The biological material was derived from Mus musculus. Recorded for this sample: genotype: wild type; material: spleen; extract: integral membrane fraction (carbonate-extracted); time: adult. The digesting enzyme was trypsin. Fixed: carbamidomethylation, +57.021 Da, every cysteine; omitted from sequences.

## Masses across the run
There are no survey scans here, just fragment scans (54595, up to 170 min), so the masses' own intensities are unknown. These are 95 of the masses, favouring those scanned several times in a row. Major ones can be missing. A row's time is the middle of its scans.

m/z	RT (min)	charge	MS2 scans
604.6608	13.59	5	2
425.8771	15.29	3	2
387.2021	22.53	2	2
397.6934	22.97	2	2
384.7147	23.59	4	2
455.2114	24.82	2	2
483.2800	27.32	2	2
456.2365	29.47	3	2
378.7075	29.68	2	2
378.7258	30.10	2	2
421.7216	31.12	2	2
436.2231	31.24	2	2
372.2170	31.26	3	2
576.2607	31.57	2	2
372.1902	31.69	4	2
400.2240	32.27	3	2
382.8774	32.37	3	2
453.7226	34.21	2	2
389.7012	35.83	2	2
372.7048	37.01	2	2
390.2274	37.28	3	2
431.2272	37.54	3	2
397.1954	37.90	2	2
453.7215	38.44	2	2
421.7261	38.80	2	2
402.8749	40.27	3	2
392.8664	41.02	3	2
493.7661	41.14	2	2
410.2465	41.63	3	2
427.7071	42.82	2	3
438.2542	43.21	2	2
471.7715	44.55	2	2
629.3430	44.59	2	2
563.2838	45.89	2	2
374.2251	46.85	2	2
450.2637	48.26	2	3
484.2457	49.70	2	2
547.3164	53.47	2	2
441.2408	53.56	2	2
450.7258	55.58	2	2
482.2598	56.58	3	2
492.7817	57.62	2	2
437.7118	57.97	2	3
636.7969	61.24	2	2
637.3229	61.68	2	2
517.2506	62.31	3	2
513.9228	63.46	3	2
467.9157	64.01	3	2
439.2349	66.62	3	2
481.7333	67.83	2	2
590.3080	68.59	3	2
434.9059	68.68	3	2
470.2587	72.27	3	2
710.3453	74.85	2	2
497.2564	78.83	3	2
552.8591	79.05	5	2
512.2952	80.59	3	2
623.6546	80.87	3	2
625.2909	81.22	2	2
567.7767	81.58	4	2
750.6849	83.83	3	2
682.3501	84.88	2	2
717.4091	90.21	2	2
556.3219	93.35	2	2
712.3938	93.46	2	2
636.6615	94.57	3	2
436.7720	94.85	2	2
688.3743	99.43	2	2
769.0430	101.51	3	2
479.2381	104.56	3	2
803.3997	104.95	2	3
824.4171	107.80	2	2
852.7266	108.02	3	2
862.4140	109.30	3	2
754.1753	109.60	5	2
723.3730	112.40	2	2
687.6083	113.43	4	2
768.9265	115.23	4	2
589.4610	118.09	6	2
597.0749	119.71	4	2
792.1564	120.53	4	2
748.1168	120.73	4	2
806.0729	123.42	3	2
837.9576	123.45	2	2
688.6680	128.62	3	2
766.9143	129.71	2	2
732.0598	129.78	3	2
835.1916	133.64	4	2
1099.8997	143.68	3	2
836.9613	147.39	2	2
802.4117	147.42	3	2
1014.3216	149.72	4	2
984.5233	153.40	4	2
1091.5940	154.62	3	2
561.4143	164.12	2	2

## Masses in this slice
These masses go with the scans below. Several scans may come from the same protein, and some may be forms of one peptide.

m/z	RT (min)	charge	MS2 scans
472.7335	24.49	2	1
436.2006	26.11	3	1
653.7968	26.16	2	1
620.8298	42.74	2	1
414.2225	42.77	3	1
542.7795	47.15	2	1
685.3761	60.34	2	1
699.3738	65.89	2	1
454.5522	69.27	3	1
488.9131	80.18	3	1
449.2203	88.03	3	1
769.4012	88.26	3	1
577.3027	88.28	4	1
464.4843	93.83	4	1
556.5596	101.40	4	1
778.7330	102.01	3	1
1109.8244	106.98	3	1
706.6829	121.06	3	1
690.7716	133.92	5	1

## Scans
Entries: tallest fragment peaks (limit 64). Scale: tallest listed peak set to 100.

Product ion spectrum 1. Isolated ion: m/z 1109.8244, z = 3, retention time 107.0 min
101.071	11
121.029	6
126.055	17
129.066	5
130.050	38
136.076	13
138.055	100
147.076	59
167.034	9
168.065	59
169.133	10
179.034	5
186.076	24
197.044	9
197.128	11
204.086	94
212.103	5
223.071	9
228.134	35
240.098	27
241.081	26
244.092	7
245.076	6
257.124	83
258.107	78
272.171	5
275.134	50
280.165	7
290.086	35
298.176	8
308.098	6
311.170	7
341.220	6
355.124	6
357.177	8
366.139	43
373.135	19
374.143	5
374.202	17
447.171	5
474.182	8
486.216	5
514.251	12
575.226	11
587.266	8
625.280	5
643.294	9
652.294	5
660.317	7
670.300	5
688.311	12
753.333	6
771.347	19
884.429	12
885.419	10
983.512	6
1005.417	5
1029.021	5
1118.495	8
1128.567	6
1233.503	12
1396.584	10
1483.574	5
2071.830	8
Assigned peaks: 101.071 -> Q immonium, 129.066 -> y1-18, 130.050 -> y1-17, 136.076 -> Y immonium, 147.076 -> y1, 257.124 -> y2-18, 258.107 -> y2-17, 275.134 -> y2, 280.165 -> int. PVT-18, 298.176 -> int. PVT, 311.170 -> int. NPV, 341.220 -> int. QIV, 355.124 -> int. NEE-18, 357.177 -> y3-17, 373.135 -> int. NEE, 374.202 -> y3, 447.171 -> int. TTDE, 474.182 -> int. TNEE, 486.216 -> int. DEQI, 514.251 -> int. PVTTD, 643.294 -> int. PVTTDE, 753.333 -> b7, 1005.417 -> b9, 1118.495 -> b10, 1396.584 -> b12
First choice: GSSYQVMDHLDYSTNEENPVTTDEQIVQQ
Confidence: 0.90
Next best: -

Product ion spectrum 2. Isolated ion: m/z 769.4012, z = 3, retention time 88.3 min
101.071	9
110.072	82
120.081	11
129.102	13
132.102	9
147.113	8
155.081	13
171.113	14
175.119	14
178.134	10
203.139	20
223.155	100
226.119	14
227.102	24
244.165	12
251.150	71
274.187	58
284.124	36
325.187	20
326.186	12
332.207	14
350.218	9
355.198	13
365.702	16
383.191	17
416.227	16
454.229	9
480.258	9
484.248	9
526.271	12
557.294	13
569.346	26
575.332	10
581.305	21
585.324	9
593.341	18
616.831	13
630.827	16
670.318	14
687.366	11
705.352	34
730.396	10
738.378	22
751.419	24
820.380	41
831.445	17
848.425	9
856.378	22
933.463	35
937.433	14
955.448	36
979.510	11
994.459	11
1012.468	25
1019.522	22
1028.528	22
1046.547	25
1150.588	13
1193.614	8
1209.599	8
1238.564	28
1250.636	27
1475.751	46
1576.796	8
Assigned peaks: 101.071 -> Q immonium, 110.072 -> H immonium, 120.081 -> F immonium, 175.119 -> y1, 223.155 -> a2, 226.119 -> int. PQ, 251.150 -> b2, 274.187 -> y2, 332.207 -> b3-18, 350.218 -> b3, 365.702 -> b7^2, 416.227 -> b8^2, 557.294 -> b11^2, 575.332 -> b6-18, 593.341 -> b6, 630.827 -> b12^2, 687.366 -> b13^2, 705.352 -> y6, 730.396 -> b7, 738.378 -> y13^2, 820.380 -> y7, 831.445 -> b8, 848.425 -> y15-18^2, 933.463 -> y8, 1019.522 -> y19-18^2, 1028.528 -> y19^2, 1046.547 -> y9, 1193.614 -> y10, 1250.636 -> y11, 1475.751 -> y13, 1576.796 -> y14
First choice: HIVATAHTPQGFLIDTSQDVR
Confidence: 0.99
Next best: -
Probably mixed in: VAQGQGEGEVGPEVAL (2+, m/z 770.39): 132.102 -> y1, 171.113 -> b2, 203.139 -> y2, 484.248 -> b5, 585.324 -> y6, 670.318 -> b7, 856.378 -> b9, 955.448 -> b10, 1012.468 -> b11, 1238.564 -> b13

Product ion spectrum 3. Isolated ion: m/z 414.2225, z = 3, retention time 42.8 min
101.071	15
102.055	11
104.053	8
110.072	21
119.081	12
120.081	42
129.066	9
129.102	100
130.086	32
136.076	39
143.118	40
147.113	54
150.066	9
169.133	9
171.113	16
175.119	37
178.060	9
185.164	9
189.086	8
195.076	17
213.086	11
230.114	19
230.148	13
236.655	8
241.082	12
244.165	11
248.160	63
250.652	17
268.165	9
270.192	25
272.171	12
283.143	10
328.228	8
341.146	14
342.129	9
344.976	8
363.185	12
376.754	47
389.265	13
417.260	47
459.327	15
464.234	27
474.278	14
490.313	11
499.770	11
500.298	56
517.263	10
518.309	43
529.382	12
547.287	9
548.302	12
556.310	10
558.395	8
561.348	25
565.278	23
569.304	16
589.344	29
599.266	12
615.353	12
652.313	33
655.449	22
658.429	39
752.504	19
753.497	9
Assigned peaks: 120.081 -> F immonium, 129.102 -> y1-18, 130.086 -> y1-17, 147.113 -> y1, 189.086 -> int. ST, 230.148 -> y2-18, 248.160 -> y2, 250.652 -> b4-18^2, 270.192 -> b2, 283.143 -> y5^2, 363.185 -> y3, 389.265 -> a3, 417.260 -> b3, 464.234 -> y4, 490.313 -> a4, 500.298 -> b4-18, 518.309 -> b4, 561.348 -> a5, 565.278 -> y5, 589.344 -> b5, 652.313 -> y6
First choice: RLFTASTTDTK
Confidence: 0.99
Next best: -

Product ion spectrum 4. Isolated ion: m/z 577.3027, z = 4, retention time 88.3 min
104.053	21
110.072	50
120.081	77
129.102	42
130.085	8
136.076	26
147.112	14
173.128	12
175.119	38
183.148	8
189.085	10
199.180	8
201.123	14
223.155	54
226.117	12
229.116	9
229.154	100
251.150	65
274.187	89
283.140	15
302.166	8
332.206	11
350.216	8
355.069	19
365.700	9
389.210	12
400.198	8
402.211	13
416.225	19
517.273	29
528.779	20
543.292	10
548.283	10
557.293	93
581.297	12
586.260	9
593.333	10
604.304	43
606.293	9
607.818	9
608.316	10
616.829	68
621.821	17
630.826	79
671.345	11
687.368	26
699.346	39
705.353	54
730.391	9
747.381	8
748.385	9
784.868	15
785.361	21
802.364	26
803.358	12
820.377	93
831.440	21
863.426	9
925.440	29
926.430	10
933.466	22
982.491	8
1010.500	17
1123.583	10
The same neutral mass as scan 2, at another charge and at about the same time. Shared peaks include scan 2's b11^2, b12^2, b13^2, y1, y2, y6, y7 and y8.
Assigned peaks: 110.072 -> H immonium, 120.081 -> F immonium, 175.119 -> y1, 189.085 -> int. TS, 201.123 -> int. ID-28, 223.155 -> a2, 226.117 -> int. PQ, 229.116 -> int. ID, 251.150 -> b2, 274.187 -> y2, 283.140 -> int. PQG, 332.206 -> b3-18, 350.216 -> b3, 365.700 -> b7^2, 389.210 -> y3, 416.225 -> b8^2, 517.273 -> y4, 528.779 -> b10^2, 543.292 -> int. PQGFL, 548.283 -> b11-18^2, 557.293 -> b11^2, 593.333 -> b6, 604.304 -> y5, 616.829 -> y11-18^2, 621.821 -> b12-18^2, 630.826 -> b12^2, 687.368 -> b13^2, 705.353 -> y6, 730.391 -> b7, 802.364 -> y7-18, 803.358 -> y7-17, 820.377 -> y7, 831.440 -> b8, 933.466 -> y8
First choice: HIVATAHTPQGFLIDTSQDVR
Confidence: 0.99
Next best: -

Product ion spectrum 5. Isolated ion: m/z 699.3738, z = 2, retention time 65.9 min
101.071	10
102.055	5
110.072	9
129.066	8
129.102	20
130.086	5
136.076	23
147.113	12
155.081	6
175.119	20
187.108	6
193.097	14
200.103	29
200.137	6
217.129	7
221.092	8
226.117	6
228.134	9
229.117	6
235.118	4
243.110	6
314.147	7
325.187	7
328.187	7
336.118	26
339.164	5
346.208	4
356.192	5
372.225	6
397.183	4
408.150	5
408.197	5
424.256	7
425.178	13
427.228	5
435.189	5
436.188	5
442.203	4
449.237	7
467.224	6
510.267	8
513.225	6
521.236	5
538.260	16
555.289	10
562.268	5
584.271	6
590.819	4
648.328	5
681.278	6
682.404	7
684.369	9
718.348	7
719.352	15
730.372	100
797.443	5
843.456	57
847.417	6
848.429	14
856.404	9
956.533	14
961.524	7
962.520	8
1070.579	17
Assigned peaks: 101.071 -> a2, 129.066 -> b2, 129.102 -> y1-18, 130.086 -> y1-17, 147.113 -> y1, 200.103 -> b3, 200.137 -> y2-18, 228.134 -> int. NI, 243.110 -> int. QN, 314.147 -> int. AQN, 346.208 -> y4, 356.192 -> int. QNI, 425.178 -> b5-17, 427.228 -> int. AQNI, 442.203 -> b5, 538.260 -> b6-17, 555.289 -> b6, 590.819 -> y12-18^2, 730.372 -> y8, 843.456 -> y9, 956.533 -> y10, 1070.579 -> y11
First choice: GAAQNIIPAS[Formyl]TGAAK
Confidence: 0.55
Next best: GAAQNIIPAST[Formyl]GAAK - 0.30
Too few site-determining ions to place the modification firmly.

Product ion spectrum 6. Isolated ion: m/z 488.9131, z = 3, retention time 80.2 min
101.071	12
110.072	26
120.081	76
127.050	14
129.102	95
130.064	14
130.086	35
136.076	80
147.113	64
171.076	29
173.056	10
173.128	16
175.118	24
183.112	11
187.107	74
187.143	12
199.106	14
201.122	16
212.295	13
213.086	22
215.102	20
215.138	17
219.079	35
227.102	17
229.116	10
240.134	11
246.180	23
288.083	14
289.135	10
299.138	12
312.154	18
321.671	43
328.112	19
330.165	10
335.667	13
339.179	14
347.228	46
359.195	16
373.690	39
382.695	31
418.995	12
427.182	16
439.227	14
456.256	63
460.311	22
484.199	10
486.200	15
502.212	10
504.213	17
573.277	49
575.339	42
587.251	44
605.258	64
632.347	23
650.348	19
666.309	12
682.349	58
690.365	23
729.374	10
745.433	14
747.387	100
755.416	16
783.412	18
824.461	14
Assigned peaks: 129.102 -> y1-18, 130.086 -> y1-17, 147.113 -> y1, 219.079 -> a2, 246.180 -> y2, 288.083 -> int. GDD, 312.154 -> int. DIT-18, 330.165 -> int. DIT, 347.228 -> y3, 460.311 -> y4, 486.200 -> b4-18, 504.213 -> b4, 575.339 -> y5, 587.251 -> b5-18, 605.258 -> b5, 690.365 -> y6, 729.374 -> y7-18, 747.387 -> y7
First choice: DMKETLGDDITVK
Confidence: 0.99
Next best: -

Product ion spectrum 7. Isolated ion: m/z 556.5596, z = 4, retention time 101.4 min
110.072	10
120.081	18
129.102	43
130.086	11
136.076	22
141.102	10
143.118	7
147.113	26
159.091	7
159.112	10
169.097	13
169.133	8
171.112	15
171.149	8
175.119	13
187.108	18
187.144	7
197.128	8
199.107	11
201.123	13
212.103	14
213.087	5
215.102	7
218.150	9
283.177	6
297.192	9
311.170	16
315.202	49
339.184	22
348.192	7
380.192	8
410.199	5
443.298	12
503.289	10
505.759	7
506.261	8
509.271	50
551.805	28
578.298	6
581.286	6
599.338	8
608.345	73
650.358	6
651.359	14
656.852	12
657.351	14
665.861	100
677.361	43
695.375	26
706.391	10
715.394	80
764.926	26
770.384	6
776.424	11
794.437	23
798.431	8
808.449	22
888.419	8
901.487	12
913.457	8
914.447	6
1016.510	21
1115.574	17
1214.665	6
Assigned peaks: 129.102 -> y1-18, 130.086 -> y1-17, 141.102 -> int. PA-28, 147.113 -> y1, 159.112 -> int. VS-28, 169.097 -> int. PA, 169.133 -> a2, 171.112 -> int. PT-28, 187.108 -> int. VS, 197.128 -> b2, 199.107 -> int. PT, 201.123 -> y2-17, 212.103 -> int. PN, 215.102 -> int. VD, 218.150 -> y2, 297.192 -> y3-18, 311.170 -> int. PNV, 315.202 -> y3, 443.298 -> y4, 509.271 -> b5, 551.805 -> y9^2, 599.338 -> y10-18^2, 608.345 -> b6, 656.852 -> y11-18^2, 657.351 -> y11-17^2, 665.861 -> y11^2, 677.361 -> b7-18, 695.375 -> b7, 706.391 -> y12-18^2, 715.394 -> y12^2, 764.926 -> y13^2, 776.424 -> b8-18, 794.437 -> b8, 808.449 -> y14^2
First choice: VPTPNVSVVDLTCRLEKPAK
Confidence: 0.95
Next best: -

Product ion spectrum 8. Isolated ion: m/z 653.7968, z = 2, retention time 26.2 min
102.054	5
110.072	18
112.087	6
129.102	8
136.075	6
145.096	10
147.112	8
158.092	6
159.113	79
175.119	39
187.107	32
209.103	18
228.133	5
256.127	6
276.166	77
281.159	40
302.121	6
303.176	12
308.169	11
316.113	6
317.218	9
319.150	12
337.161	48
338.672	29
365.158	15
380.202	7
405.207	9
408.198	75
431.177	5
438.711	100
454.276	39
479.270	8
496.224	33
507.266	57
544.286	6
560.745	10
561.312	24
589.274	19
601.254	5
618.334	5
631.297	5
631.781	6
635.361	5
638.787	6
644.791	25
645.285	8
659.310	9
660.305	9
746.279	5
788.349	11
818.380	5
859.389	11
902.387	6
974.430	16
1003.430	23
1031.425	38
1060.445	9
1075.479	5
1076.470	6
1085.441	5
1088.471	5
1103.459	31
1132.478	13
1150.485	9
Assigned peaks: 102.054 -> E immonium, 112.087 -> R-17 immonium, 158.092 -> y1-17, 159.113 -> a2, 175.119 -> y1, 187.107 -> b2, 276.166 -> y2, 316.113 -> int. EDA, 338.672 -> y5^2, 405.207 -> y3, 431.177 -> b4, 438.711 -> y7^2, 496.224 -> y8^2, 544.286 -> y4-17, 560.745 -> y9^2, 561.312 -> y4, 644.791 -> p-18^2, 645.285 -> p-17^2, 659.310 -> y5-17, 746.279 -> b7, 788.349 -> y6-17, 859.389 -> y7-17, 902.387 -> b8, 1003.430 -> a9, 1031.425 -> b9, 1103.459 -> y9-17, 1132.478 -> b10
First choice: SVEDAEDRETR
Confidence: 0.99
Next best: -

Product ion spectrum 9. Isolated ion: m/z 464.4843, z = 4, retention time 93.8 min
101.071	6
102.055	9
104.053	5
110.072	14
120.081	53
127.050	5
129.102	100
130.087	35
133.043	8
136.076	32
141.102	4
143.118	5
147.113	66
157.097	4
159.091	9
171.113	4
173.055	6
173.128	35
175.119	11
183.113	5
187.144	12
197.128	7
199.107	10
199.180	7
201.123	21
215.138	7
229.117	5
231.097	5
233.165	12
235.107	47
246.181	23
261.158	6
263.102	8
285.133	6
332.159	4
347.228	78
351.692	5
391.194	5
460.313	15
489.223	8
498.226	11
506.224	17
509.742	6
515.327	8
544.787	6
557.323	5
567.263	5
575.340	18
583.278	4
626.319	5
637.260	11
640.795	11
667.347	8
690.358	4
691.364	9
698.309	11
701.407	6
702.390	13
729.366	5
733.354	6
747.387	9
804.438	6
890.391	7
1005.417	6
Relative to scan 6, this peptide measures about 390.19 Da heavier. Shared peaks include that scan's y1, y2, y3, y4, y5, y6 and y7.
Assigned peaks: 102.055 -> E immonium, 104.053 -> M immonium, 120.081 -> F immonium, 129.102 -> y1-18, 130.087 -> y1-17, 143.118 -> int. LG-28, 147.113 -> y1, 171.113 -> int. LG, 173.055 -> int. GD, 173.128 -> int. TV-28, 183.113 -> int. TV-18, 187.144 -> int. TL-28, 197.128 -> int. TL-18, 201.123 -> int. TV, 215.138 -> int. TL, 229.117 -> int. DI, 231.097 -> int. ET, 235.107 -> a2, 246.181 -> y2, 263.102 -> b2, 347.228 -> y3, 391.194 -> b3, 460.313 -> y4, 489.223 -> b8-18^2, 498.226 -> b8^2, 506.224 -> b4, 557.323 -> y5-18, 575.340 -> y5, 583.278 -> b10^2, 637.260 -> b5, 640.795 -> b11^2, 690.358 -> y6, 698.309 -> b12^2, 747.387 -> y7
First choice: DFKDMKETLGDDITVK
Confidence: 0.99
Next best: -

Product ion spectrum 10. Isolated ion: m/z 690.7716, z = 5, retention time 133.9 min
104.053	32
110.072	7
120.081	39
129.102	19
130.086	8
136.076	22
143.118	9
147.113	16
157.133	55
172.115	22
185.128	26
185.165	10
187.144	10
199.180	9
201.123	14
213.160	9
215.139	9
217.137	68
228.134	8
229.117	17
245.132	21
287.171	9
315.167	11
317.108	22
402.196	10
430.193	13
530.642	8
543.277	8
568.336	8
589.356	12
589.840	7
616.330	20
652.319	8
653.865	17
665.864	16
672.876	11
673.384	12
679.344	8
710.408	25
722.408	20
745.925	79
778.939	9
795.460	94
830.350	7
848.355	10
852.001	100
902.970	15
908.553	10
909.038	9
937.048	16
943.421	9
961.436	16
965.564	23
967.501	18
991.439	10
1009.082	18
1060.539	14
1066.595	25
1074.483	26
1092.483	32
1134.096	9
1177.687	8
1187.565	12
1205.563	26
Assigned peaks: 104.053 -> M immonium, 110.072 -> H immonium, 129.102 -> y1-18, 130.086 -> y1-17, 136.076 -> Y immonium, 147.113 -> y1, 157.133 -> int. AI-28, 185.128 -> int. AI, 185.165 -> int. IV-28, 187.144 -> int. TI-28, 201.123 -> int. LD-28, 213.160 -> int. IV, 215.139 -> int. TI, 217.137 -> a2, 228.134 -> int. IN, 229.117 -> int. LD, 245.132 -> b2, 315.167 -> int. SGGI, 317.108 -> int. DSGG, 530.642 -> y14^3, 568.336 -> y15^3, 653.865 -> y11^2, 710.408 -> y12^2, 745.925 -> y13^2, 795.460 -> y14^2, 852.001 -> y15^2, 937.048 -> y17^2, 965.564 -> y18^2, 991.439 -> b8, 1009.082 -> y19^2, 1066.595 -> y20^2, 1092.483 -> b9, 1177.687 -> y10, 1187.565 -> b10-18, 1205.563 -> b10
First choice: MLEGPHYYTILDSGGIIVAIEHSNRPINVIK
Confidence: 0.99
Next best: -

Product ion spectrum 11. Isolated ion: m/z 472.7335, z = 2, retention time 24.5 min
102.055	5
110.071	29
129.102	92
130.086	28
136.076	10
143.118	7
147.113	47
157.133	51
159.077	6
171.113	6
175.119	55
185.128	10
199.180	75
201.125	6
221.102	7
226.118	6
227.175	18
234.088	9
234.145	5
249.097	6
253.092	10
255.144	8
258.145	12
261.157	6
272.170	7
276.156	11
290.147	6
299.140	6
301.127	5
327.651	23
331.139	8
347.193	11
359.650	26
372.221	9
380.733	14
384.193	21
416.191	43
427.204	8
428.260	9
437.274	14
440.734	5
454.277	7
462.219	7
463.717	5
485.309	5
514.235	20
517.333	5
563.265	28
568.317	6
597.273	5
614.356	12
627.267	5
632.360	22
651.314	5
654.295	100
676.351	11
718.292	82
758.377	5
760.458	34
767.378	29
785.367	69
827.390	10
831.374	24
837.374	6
Assigned peaks: 110.071 -> H immonium, 175.119 -> y1, 199.180 -> a2, 227.175 -> b2, 290.147 -> y2, 299.140 -> y5-64^2, 327.651 -> y6-64^2, 331.139 -> y5^2, 359.650 -> y6^2, 384.193 -> y7-64^2, 416.191 -> y7^2, 427.204 -> y3, 440.734 -> p-64^2, 514.235 -> y4, 597.273 -> y5-64, 654.295 -> y6-64, 718.292 -> y6, 767.378 -> y7-64, 831.374 -> y7
First choice: ILGM[Oxidation]SHDR
Confidence: 0.99
Next best: -

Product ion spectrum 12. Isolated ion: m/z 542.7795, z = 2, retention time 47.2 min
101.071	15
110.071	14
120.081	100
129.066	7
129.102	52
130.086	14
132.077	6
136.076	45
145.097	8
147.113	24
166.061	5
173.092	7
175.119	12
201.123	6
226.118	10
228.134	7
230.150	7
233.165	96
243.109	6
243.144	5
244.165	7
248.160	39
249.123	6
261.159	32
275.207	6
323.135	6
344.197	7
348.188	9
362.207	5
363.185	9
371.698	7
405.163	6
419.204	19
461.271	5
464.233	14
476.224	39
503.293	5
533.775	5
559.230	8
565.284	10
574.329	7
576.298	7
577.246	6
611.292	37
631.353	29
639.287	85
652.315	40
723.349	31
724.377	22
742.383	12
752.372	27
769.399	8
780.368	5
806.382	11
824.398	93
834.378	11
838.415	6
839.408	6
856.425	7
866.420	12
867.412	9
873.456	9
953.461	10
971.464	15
Relative to scan 3, the neutral mass is about 156.10 Da lighter. Recurring here: that scan's y1, y2, y3, y4, y5 and y6. Shifted by that mass: scan 3's b3 to 261.159 (b2 here), b4 to 362.207 (b3 here).
Assigned peaks: 120.081 -> F immonium, 129.102 -> y1-18, 130.086 -> y1-17, 145.097 -> int. TA-28, 147.113 -> y1, 173.092 -> int. TA, 230.150 -> y2-18, 233.165 -> a2, 248.160 -> y2, 249.123 -> int. FT, 261.159 -> b2, 344.197 -> b3-18, 362.207 -> b3, 363.185 -> y3, 405.163 -> int. STTD, 464.233 -> y4, 533.775 -> p-18^2, 565.284 -> y5, 652.315 -> y6, 723.349 -> y7, 806.382 -> y8-18, 824.398 -> y8, 953.461 -> y9-18, 971.464 -> y9
First choice: LFTASTTDTK
Confidence: 0.99
Next best: -

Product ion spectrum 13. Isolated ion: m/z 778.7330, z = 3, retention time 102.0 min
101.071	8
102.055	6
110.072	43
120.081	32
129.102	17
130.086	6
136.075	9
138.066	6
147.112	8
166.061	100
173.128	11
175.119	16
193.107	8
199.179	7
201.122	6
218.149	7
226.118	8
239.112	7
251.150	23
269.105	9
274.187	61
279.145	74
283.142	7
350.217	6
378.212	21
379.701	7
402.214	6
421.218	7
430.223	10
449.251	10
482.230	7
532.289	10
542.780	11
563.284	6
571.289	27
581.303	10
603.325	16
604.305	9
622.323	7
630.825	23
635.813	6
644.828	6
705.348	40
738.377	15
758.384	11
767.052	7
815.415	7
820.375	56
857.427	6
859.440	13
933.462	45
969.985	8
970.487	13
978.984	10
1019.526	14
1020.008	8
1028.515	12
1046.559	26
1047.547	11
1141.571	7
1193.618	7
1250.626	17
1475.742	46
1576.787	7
Relative to scan 2, this peptide measures about 28.00 Da heavier. Shared peaks include that scan's y8, y9, y10, y11, y13, y13^2, y14 and y19^2. Shifted by that mass, divided by the ion's charge: scan 2's b2 to 279.145, b3 to 378.212, b7 to 758.384, b7^2 to 379.701, b8 to 859.440.
Assigned peaks: 101.071 -> Q immonium, 110.072 -> H immonium, 120.081 -> F immonium, 138.066 -> a1, 166.061 -> b1, 175.119 -> y1, 226.118 -> int. PQ, 239.112 -> int. HT, 251.150 -> a2, 274.187 -> y2, 279.145 -> b2, 283.142 -> int. PQG, 350.217 -> a3, 378.212 -> b3, 379.701 -> b7^2, 421.218 -> b8-18^2, 430.223 -> b8^2, 449.251 -> b4, 532.289 -> b5-18, 542.780 -> b10^2, 571.289 -> b11^2, 603.325 -> b6-18, 604.305 -> y5, 635.813 -> b12-18^2, 644.828 -> b12^2, 705.348 -> y6, 738.377 -> y13^2, 758.384 -> b7, 815.415 -> b15^2, 820.375 -> y7, 857.427 -> y15^2, 859.440 -> b8, 933.462 -> y8, 969.985 -> y18-18^2, 970.487 -> y18-17^2, 978.984 -> y18^2, 1019.526 -> y19-18^2, 1020.008 -> y19-17^2, 1028.515 -> y19^2, 1046.559 -> y9, 1141.571 -> b11, 1193.618 -> y10, 1250.626 -> y11, 1475.742 -> y13, 1576.787 -> y14
First choice: [Formyl]-HIVATAHTPQGFLIDTSQDVR
Confidence: 0.80
Next best: -

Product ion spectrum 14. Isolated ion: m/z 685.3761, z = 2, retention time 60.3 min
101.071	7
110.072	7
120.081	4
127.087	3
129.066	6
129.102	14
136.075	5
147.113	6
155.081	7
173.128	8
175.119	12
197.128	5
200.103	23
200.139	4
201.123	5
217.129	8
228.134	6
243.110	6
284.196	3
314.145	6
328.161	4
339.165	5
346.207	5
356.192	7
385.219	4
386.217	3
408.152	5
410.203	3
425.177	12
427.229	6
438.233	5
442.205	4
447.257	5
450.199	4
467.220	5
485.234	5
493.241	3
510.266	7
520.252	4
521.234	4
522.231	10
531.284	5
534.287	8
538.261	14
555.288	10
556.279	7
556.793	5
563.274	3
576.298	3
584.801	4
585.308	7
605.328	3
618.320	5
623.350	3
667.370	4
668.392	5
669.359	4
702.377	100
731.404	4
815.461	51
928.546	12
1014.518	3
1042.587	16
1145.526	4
Assigned peaks: 101.071 -> a2, 129.066 -> b2, 129.102 -> y1-18, 147.113 -> y1, 200.103 -> b3, 200.139 -> y2-18, 201.123 -> y2-17, 228.134 -> int. NI, 243.110 -> int. QN, 314.145 -> int. AQN, 328.161 -> b4, 346.207 -> y4, 356.192 -> int. QNI, 425.177 -> b5-17, 427.229 -> int. AQNI, 442.205 -> b5, 447.257 -> y5, 485.234 -> int. PASTGA, 534.287 -> y6, 538.261 -> b6-17, 555.288 -> b6, 605.328 -> y7, 702.377 -> y8, 815.461 -> y9, 928.546 -> y10, 1042.587 -> y11
First choice: GAAQNIIPASTGAAK
Confidence: 0.99
Next best: -

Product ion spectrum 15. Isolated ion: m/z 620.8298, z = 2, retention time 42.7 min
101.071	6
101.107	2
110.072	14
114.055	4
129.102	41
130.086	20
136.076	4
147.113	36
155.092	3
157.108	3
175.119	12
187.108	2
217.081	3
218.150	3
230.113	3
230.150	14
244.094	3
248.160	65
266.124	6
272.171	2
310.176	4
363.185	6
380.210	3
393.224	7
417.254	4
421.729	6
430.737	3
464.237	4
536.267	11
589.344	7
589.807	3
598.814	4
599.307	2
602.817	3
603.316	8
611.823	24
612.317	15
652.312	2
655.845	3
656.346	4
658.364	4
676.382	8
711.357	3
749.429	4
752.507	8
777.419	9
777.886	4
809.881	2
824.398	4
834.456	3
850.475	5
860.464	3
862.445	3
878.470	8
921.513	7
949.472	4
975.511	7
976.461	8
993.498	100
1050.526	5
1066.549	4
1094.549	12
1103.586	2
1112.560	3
Same neutral mass as scan 3, at another charge and at about the same time. The peaks in common include scan 3's b3, b5, y1, y2, y3, y4 and y6.
Assigned peaks: 101.107 -> K immonium, 129.102 -> y1-18, 130.086 -> y1-17, 147.113 -> y1, 217.081 -> int. TD, 230.150 -> y2-18, 248.160 -> y2, 363.185 -> y3, 380.210 -> b7-18^2, 417.254 -> b3, 430.737 -> b8-18^2, 464.237 -> y4, 589.344 -> b5, 611.823 -> p-18^2, 612.317 -> p-17^2, 652.312 -> y6, 658.364 -> b6-18, 676.382 -> b6, 749.429 -> a7, 777.419 -> b7, 824.398 -> y8, 850.475 -> a8, 860.464 -> b8-18, 878.470 -> b8, 976.461 -> b9-17, 993.498 -> b9, 1066.549 -> y10-18, 1094.549 -> b10
First choice: RLFTASTTDTK
Confidence: 0.99
Next best: -

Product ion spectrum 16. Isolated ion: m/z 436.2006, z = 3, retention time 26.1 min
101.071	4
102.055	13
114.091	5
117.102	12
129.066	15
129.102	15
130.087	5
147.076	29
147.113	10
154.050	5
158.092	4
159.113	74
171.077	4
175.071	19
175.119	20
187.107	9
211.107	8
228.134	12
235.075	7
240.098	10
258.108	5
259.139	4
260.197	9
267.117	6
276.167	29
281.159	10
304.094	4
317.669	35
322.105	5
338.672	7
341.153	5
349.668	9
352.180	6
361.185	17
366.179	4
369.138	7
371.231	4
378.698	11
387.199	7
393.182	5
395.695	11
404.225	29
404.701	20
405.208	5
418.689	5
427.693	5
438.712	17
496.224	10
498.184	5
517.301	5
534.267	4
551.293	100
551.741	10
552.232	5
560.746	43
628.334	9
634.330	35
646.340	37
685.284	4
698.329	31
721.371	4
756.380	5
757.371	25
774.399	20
Same neutral mass as scan 8, at another charge and at about the same time. Recurring here: scan 8's b2, y1, y2, y3, y5^2, y7^2, y8^2 and y9^2.
Assigned peaks: 102.055 -> E immonium, 158.092 -> y1-17, 159.113 -> a2, 175.119 -> y1, 187.107 -> b2, 259.139 -> y2-17, 276.167 -> y2, 281.159 -> y4^2, 338.672 -> y5^2, 387.199 -> y3-18, 405.208 -> y3, 438.712 -> y7^2, 496.224 -> y8^2, 551.741 -> y9-18^2, 552.232 -> y9-17^2, 560.746 -> y9^2
First choice: SVEDAEDRETR
Confidence: 0.99
Next best: -

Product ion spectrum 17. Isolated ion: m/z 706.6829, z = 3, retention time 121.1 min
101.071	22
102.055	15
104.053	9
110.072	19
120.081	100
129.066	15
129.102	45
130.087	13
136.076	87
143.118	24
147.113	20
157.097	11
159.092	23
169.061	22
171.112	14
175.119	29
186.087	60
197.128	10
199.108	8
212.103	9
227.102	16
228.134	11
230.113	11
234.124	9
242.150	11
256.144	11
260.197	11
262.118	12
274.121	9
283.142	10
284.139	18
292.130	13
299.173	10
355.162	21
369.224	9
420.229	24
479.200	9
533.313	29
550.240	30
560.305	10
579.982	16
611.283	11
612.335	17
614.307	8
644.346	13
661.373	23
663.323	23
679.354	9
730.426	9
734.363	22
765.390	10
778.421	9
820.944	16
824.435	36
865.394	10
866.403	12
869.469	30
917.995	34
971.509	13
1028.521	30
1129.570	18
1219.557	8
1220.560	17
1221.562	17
Assigned peaks: 101.071 -> Q immonium, 102.055 -> E immonium, 120.081 -> F immonium, 129.102 -> y1-18, 130.087 -> y1-17, 136.076 -> Y immonium, 147.113 -> y1, 169.061 -> b2-17, 186.087 -> b2, 212.103 -> int. TQ-18, 228.134 -> int. IN, 230.113 -> int. TQ, 234.124 -> int. NF-28, 242.150 -> int. QI, 260.197 -> y2, 262.118 -> int. NF, 274.121 -> int. LC, 292.130 -> int. YQ, 299.173 -> b3, 420.229 -> y3, 533.313 -> y4, 644.346 -> y5-17, 661.373 -> y5, 824.435 -> y6, 971.509 -> y7, 1028.521 -> y8, 1129.570 -> y9
First choice: GQINFATQETGFYQLCLK
Confidence: 0.99
Next best: -

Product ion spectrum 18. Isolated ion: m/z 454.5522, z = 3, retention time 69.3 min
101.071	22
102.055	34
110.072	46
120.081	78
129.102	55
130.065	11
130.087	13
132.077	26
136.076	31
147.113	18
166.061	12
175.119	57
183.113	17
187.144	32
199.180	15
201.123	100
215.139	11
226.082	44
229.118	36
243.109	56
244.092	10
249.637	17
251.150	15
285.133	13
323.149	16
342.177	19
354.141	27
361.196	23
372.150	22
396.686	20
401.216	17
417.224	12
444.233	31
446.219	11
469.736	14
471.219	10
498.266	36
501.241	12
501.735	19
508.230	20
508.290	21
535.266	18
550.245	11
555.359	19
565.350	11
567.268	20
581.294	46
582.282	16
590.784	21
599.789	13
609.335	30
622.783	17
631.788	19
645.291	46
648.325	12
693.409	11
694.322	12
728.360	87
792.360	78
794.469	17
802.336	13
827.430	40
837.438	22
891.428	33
Assigned peaks: 101.071 -> Q immonium, 102.055 -> E immonium, 110.072 -> H immonium, 120.081 -> F immonium, 175.119 -> y1, 201.123 -> a2, 229.118 -> b2, 323.149 -> y4^2, 342.177 -> int. NQV, 354.141 -> int. ENQ-18, 361.196 -> y2, 372.150 -> int. ENQ, 396.686 -> y5^2, 444.233 -> y3-64, 446.219 -> y6^2, 471.219 -> b4, 501.735 -> y7-17^2, 508.230 -> y3, 535.266 -> y8-64^2, 567.268 -> y8^2, 581.294 -> y4-64, 599.789 -> y9-64^2, 622.783 -> y9-18^2, 631.788 -> y9^2, 645.291 -> y4, 728.360 -> y5-64, 792.360 -> y5, 827.430 -> y6-64, 891.428 -> y6
First choice: VENQVFHM[Oxidation]WR
Confidence: 0.99
Next best: -

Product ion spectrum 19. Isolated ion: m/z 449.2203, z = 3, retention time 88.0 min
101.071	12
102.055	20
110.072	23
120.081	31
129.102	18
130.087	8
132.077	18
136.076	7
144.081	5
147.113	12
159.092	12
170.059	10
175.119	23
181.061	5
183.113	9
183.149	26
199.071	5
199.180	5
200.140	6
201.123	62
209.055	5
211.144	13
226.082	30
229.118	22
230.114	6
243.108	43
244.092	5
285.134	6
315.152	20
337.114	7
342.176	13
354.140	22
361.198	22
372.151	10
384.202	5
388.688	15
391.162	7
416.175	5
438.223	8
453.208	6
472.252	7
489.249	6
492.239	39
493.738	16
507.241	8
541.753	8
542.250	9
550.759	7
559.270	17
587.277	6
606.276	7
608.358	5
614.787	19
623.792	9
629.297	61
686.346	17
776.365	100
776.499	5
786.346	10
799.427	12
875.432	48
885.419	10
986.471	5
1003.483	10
Against scan 18, the neutral mass is about 16.00 Da lighter. Recurring here: scan 18's b2, y1 and y2. Moved by the same mass, divided by the ion's charge: scan 18's y3 to 492.239, y4 to 629.297, y4^2 to 315.152, y5 to 776.365, y5^2 to 388.688.
Assigned peaks: 101.071 -> Q immonium, 102.055 -> E immonium, 110.072 -> H immonium, 120.081 -> F immonium, 159.092 -> W immonium, 175.119 -> y1, 201.123 -> a2, 226.082 -> int. EN-18, 229.118 -> b2, 243.108 -> int. NQ, 244.092 -> int. EN, 285.134 -> int. FH, 315.152 -> y4^2, 342.176 -> int. NQV, 354.140 -> int. ENQ-18, 361.198 -> y2, 372.151 -> int. ENQ, 384.202 -> int. VFH, 388.688 -> y5^2, 416.175 -> int. FHM, 438.223 -> y6^2, 453.208 -> b4-18, 492.239 -> y3, 493.738 -> y7-17^2, 550.759 -> y8-17^2, 559.270 -> y8^2, 614.787 -> y9-18^2, 623.792 -> y9^2, 629.297 -> y4, 776.365 -> y5, 875.432 -> y6, 986.471 -> y7-17, 1003.483 -> y7
First choice: VENQVFHMWR
Confidence: 0.99
Next best: -

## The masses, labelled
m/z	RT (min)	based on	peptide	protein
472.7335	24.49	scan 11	ILGM[Oxidation]SHDR	Tmed6
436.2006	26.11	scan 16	SVEDAEDRETR	Sppl2a
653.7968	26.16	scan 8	SVEDAEDRETR	Sppl2a
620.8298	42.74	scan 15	RLFTASTTDTK	Tmed6
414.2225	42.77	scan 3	RLFTASTTDTK	Tmed6
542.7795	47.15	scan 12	LFTASTTDTK	Tmed6
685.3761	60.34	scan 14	GAAQNIIPASTGAAK	Gapdh
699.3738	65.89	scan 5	GAAQNIIPAS[Formyl]TGAAK (site uncertain)	Gapdh
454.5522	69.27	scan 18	VENQVFHM[Oxidation]WR	Tmed6
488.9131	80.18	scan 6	DMKETLGDDITVK	Sppl2a
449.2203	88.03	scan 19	VENQVFHMWR	Tmed6
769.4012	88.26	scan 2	HIVATAHTPQGFLIDTSQDVR	Tmed6
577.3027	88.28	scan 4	HIVATAHTPQGFLIDTSQDVR	Tmed6
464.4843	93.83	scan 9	DFKDMKETLGDDITVK	Sppl2a
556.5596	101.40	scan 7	VPTPNVSVVDLTCRLEKPAK	Gapdh
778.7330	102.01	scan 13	[Formyl]-HIVATAHTPQGFLIDTSQDVR (uncertain)	Tmed6, if the peptide is right
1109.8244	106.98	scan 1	GSSYQVMDHLDYSTNEENPVTTDEQIVQQ	Sppl2a
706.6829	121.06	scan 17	GQINFATQETGFYQLCLK	Tmed6
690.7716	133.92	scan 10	MLEGPHYYTILDSGGIIVAIEHSNRPINVIK	Sort1

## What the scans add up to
- Scans 1, 6, 8, 9 and 16: 4 peptides of Signal peptide peptidase-like 2A (Sppl2a, Q9JJF9). These scans cover residues 147-162, 203-213 and 495-523 of its 523 residues.
- Scans 2, 3, 4, 11, 12, 15, 17, 18 and 19: 6 peptides of Transmembrane emp24 domain-containing protein 6 (Tmed6, Q9CQG0). These scans cover residues 75-121, 169-178 and 225-235 of its 239 residues. Scan 13 may belong here too.
- Scans 5, 7 and 14: 2 peptides of Glyceraldehyde-3-phosphate dehydrogenase (Gapdh, P16858). These scans cover residues 199-213 and 233-252 of its 333 residues.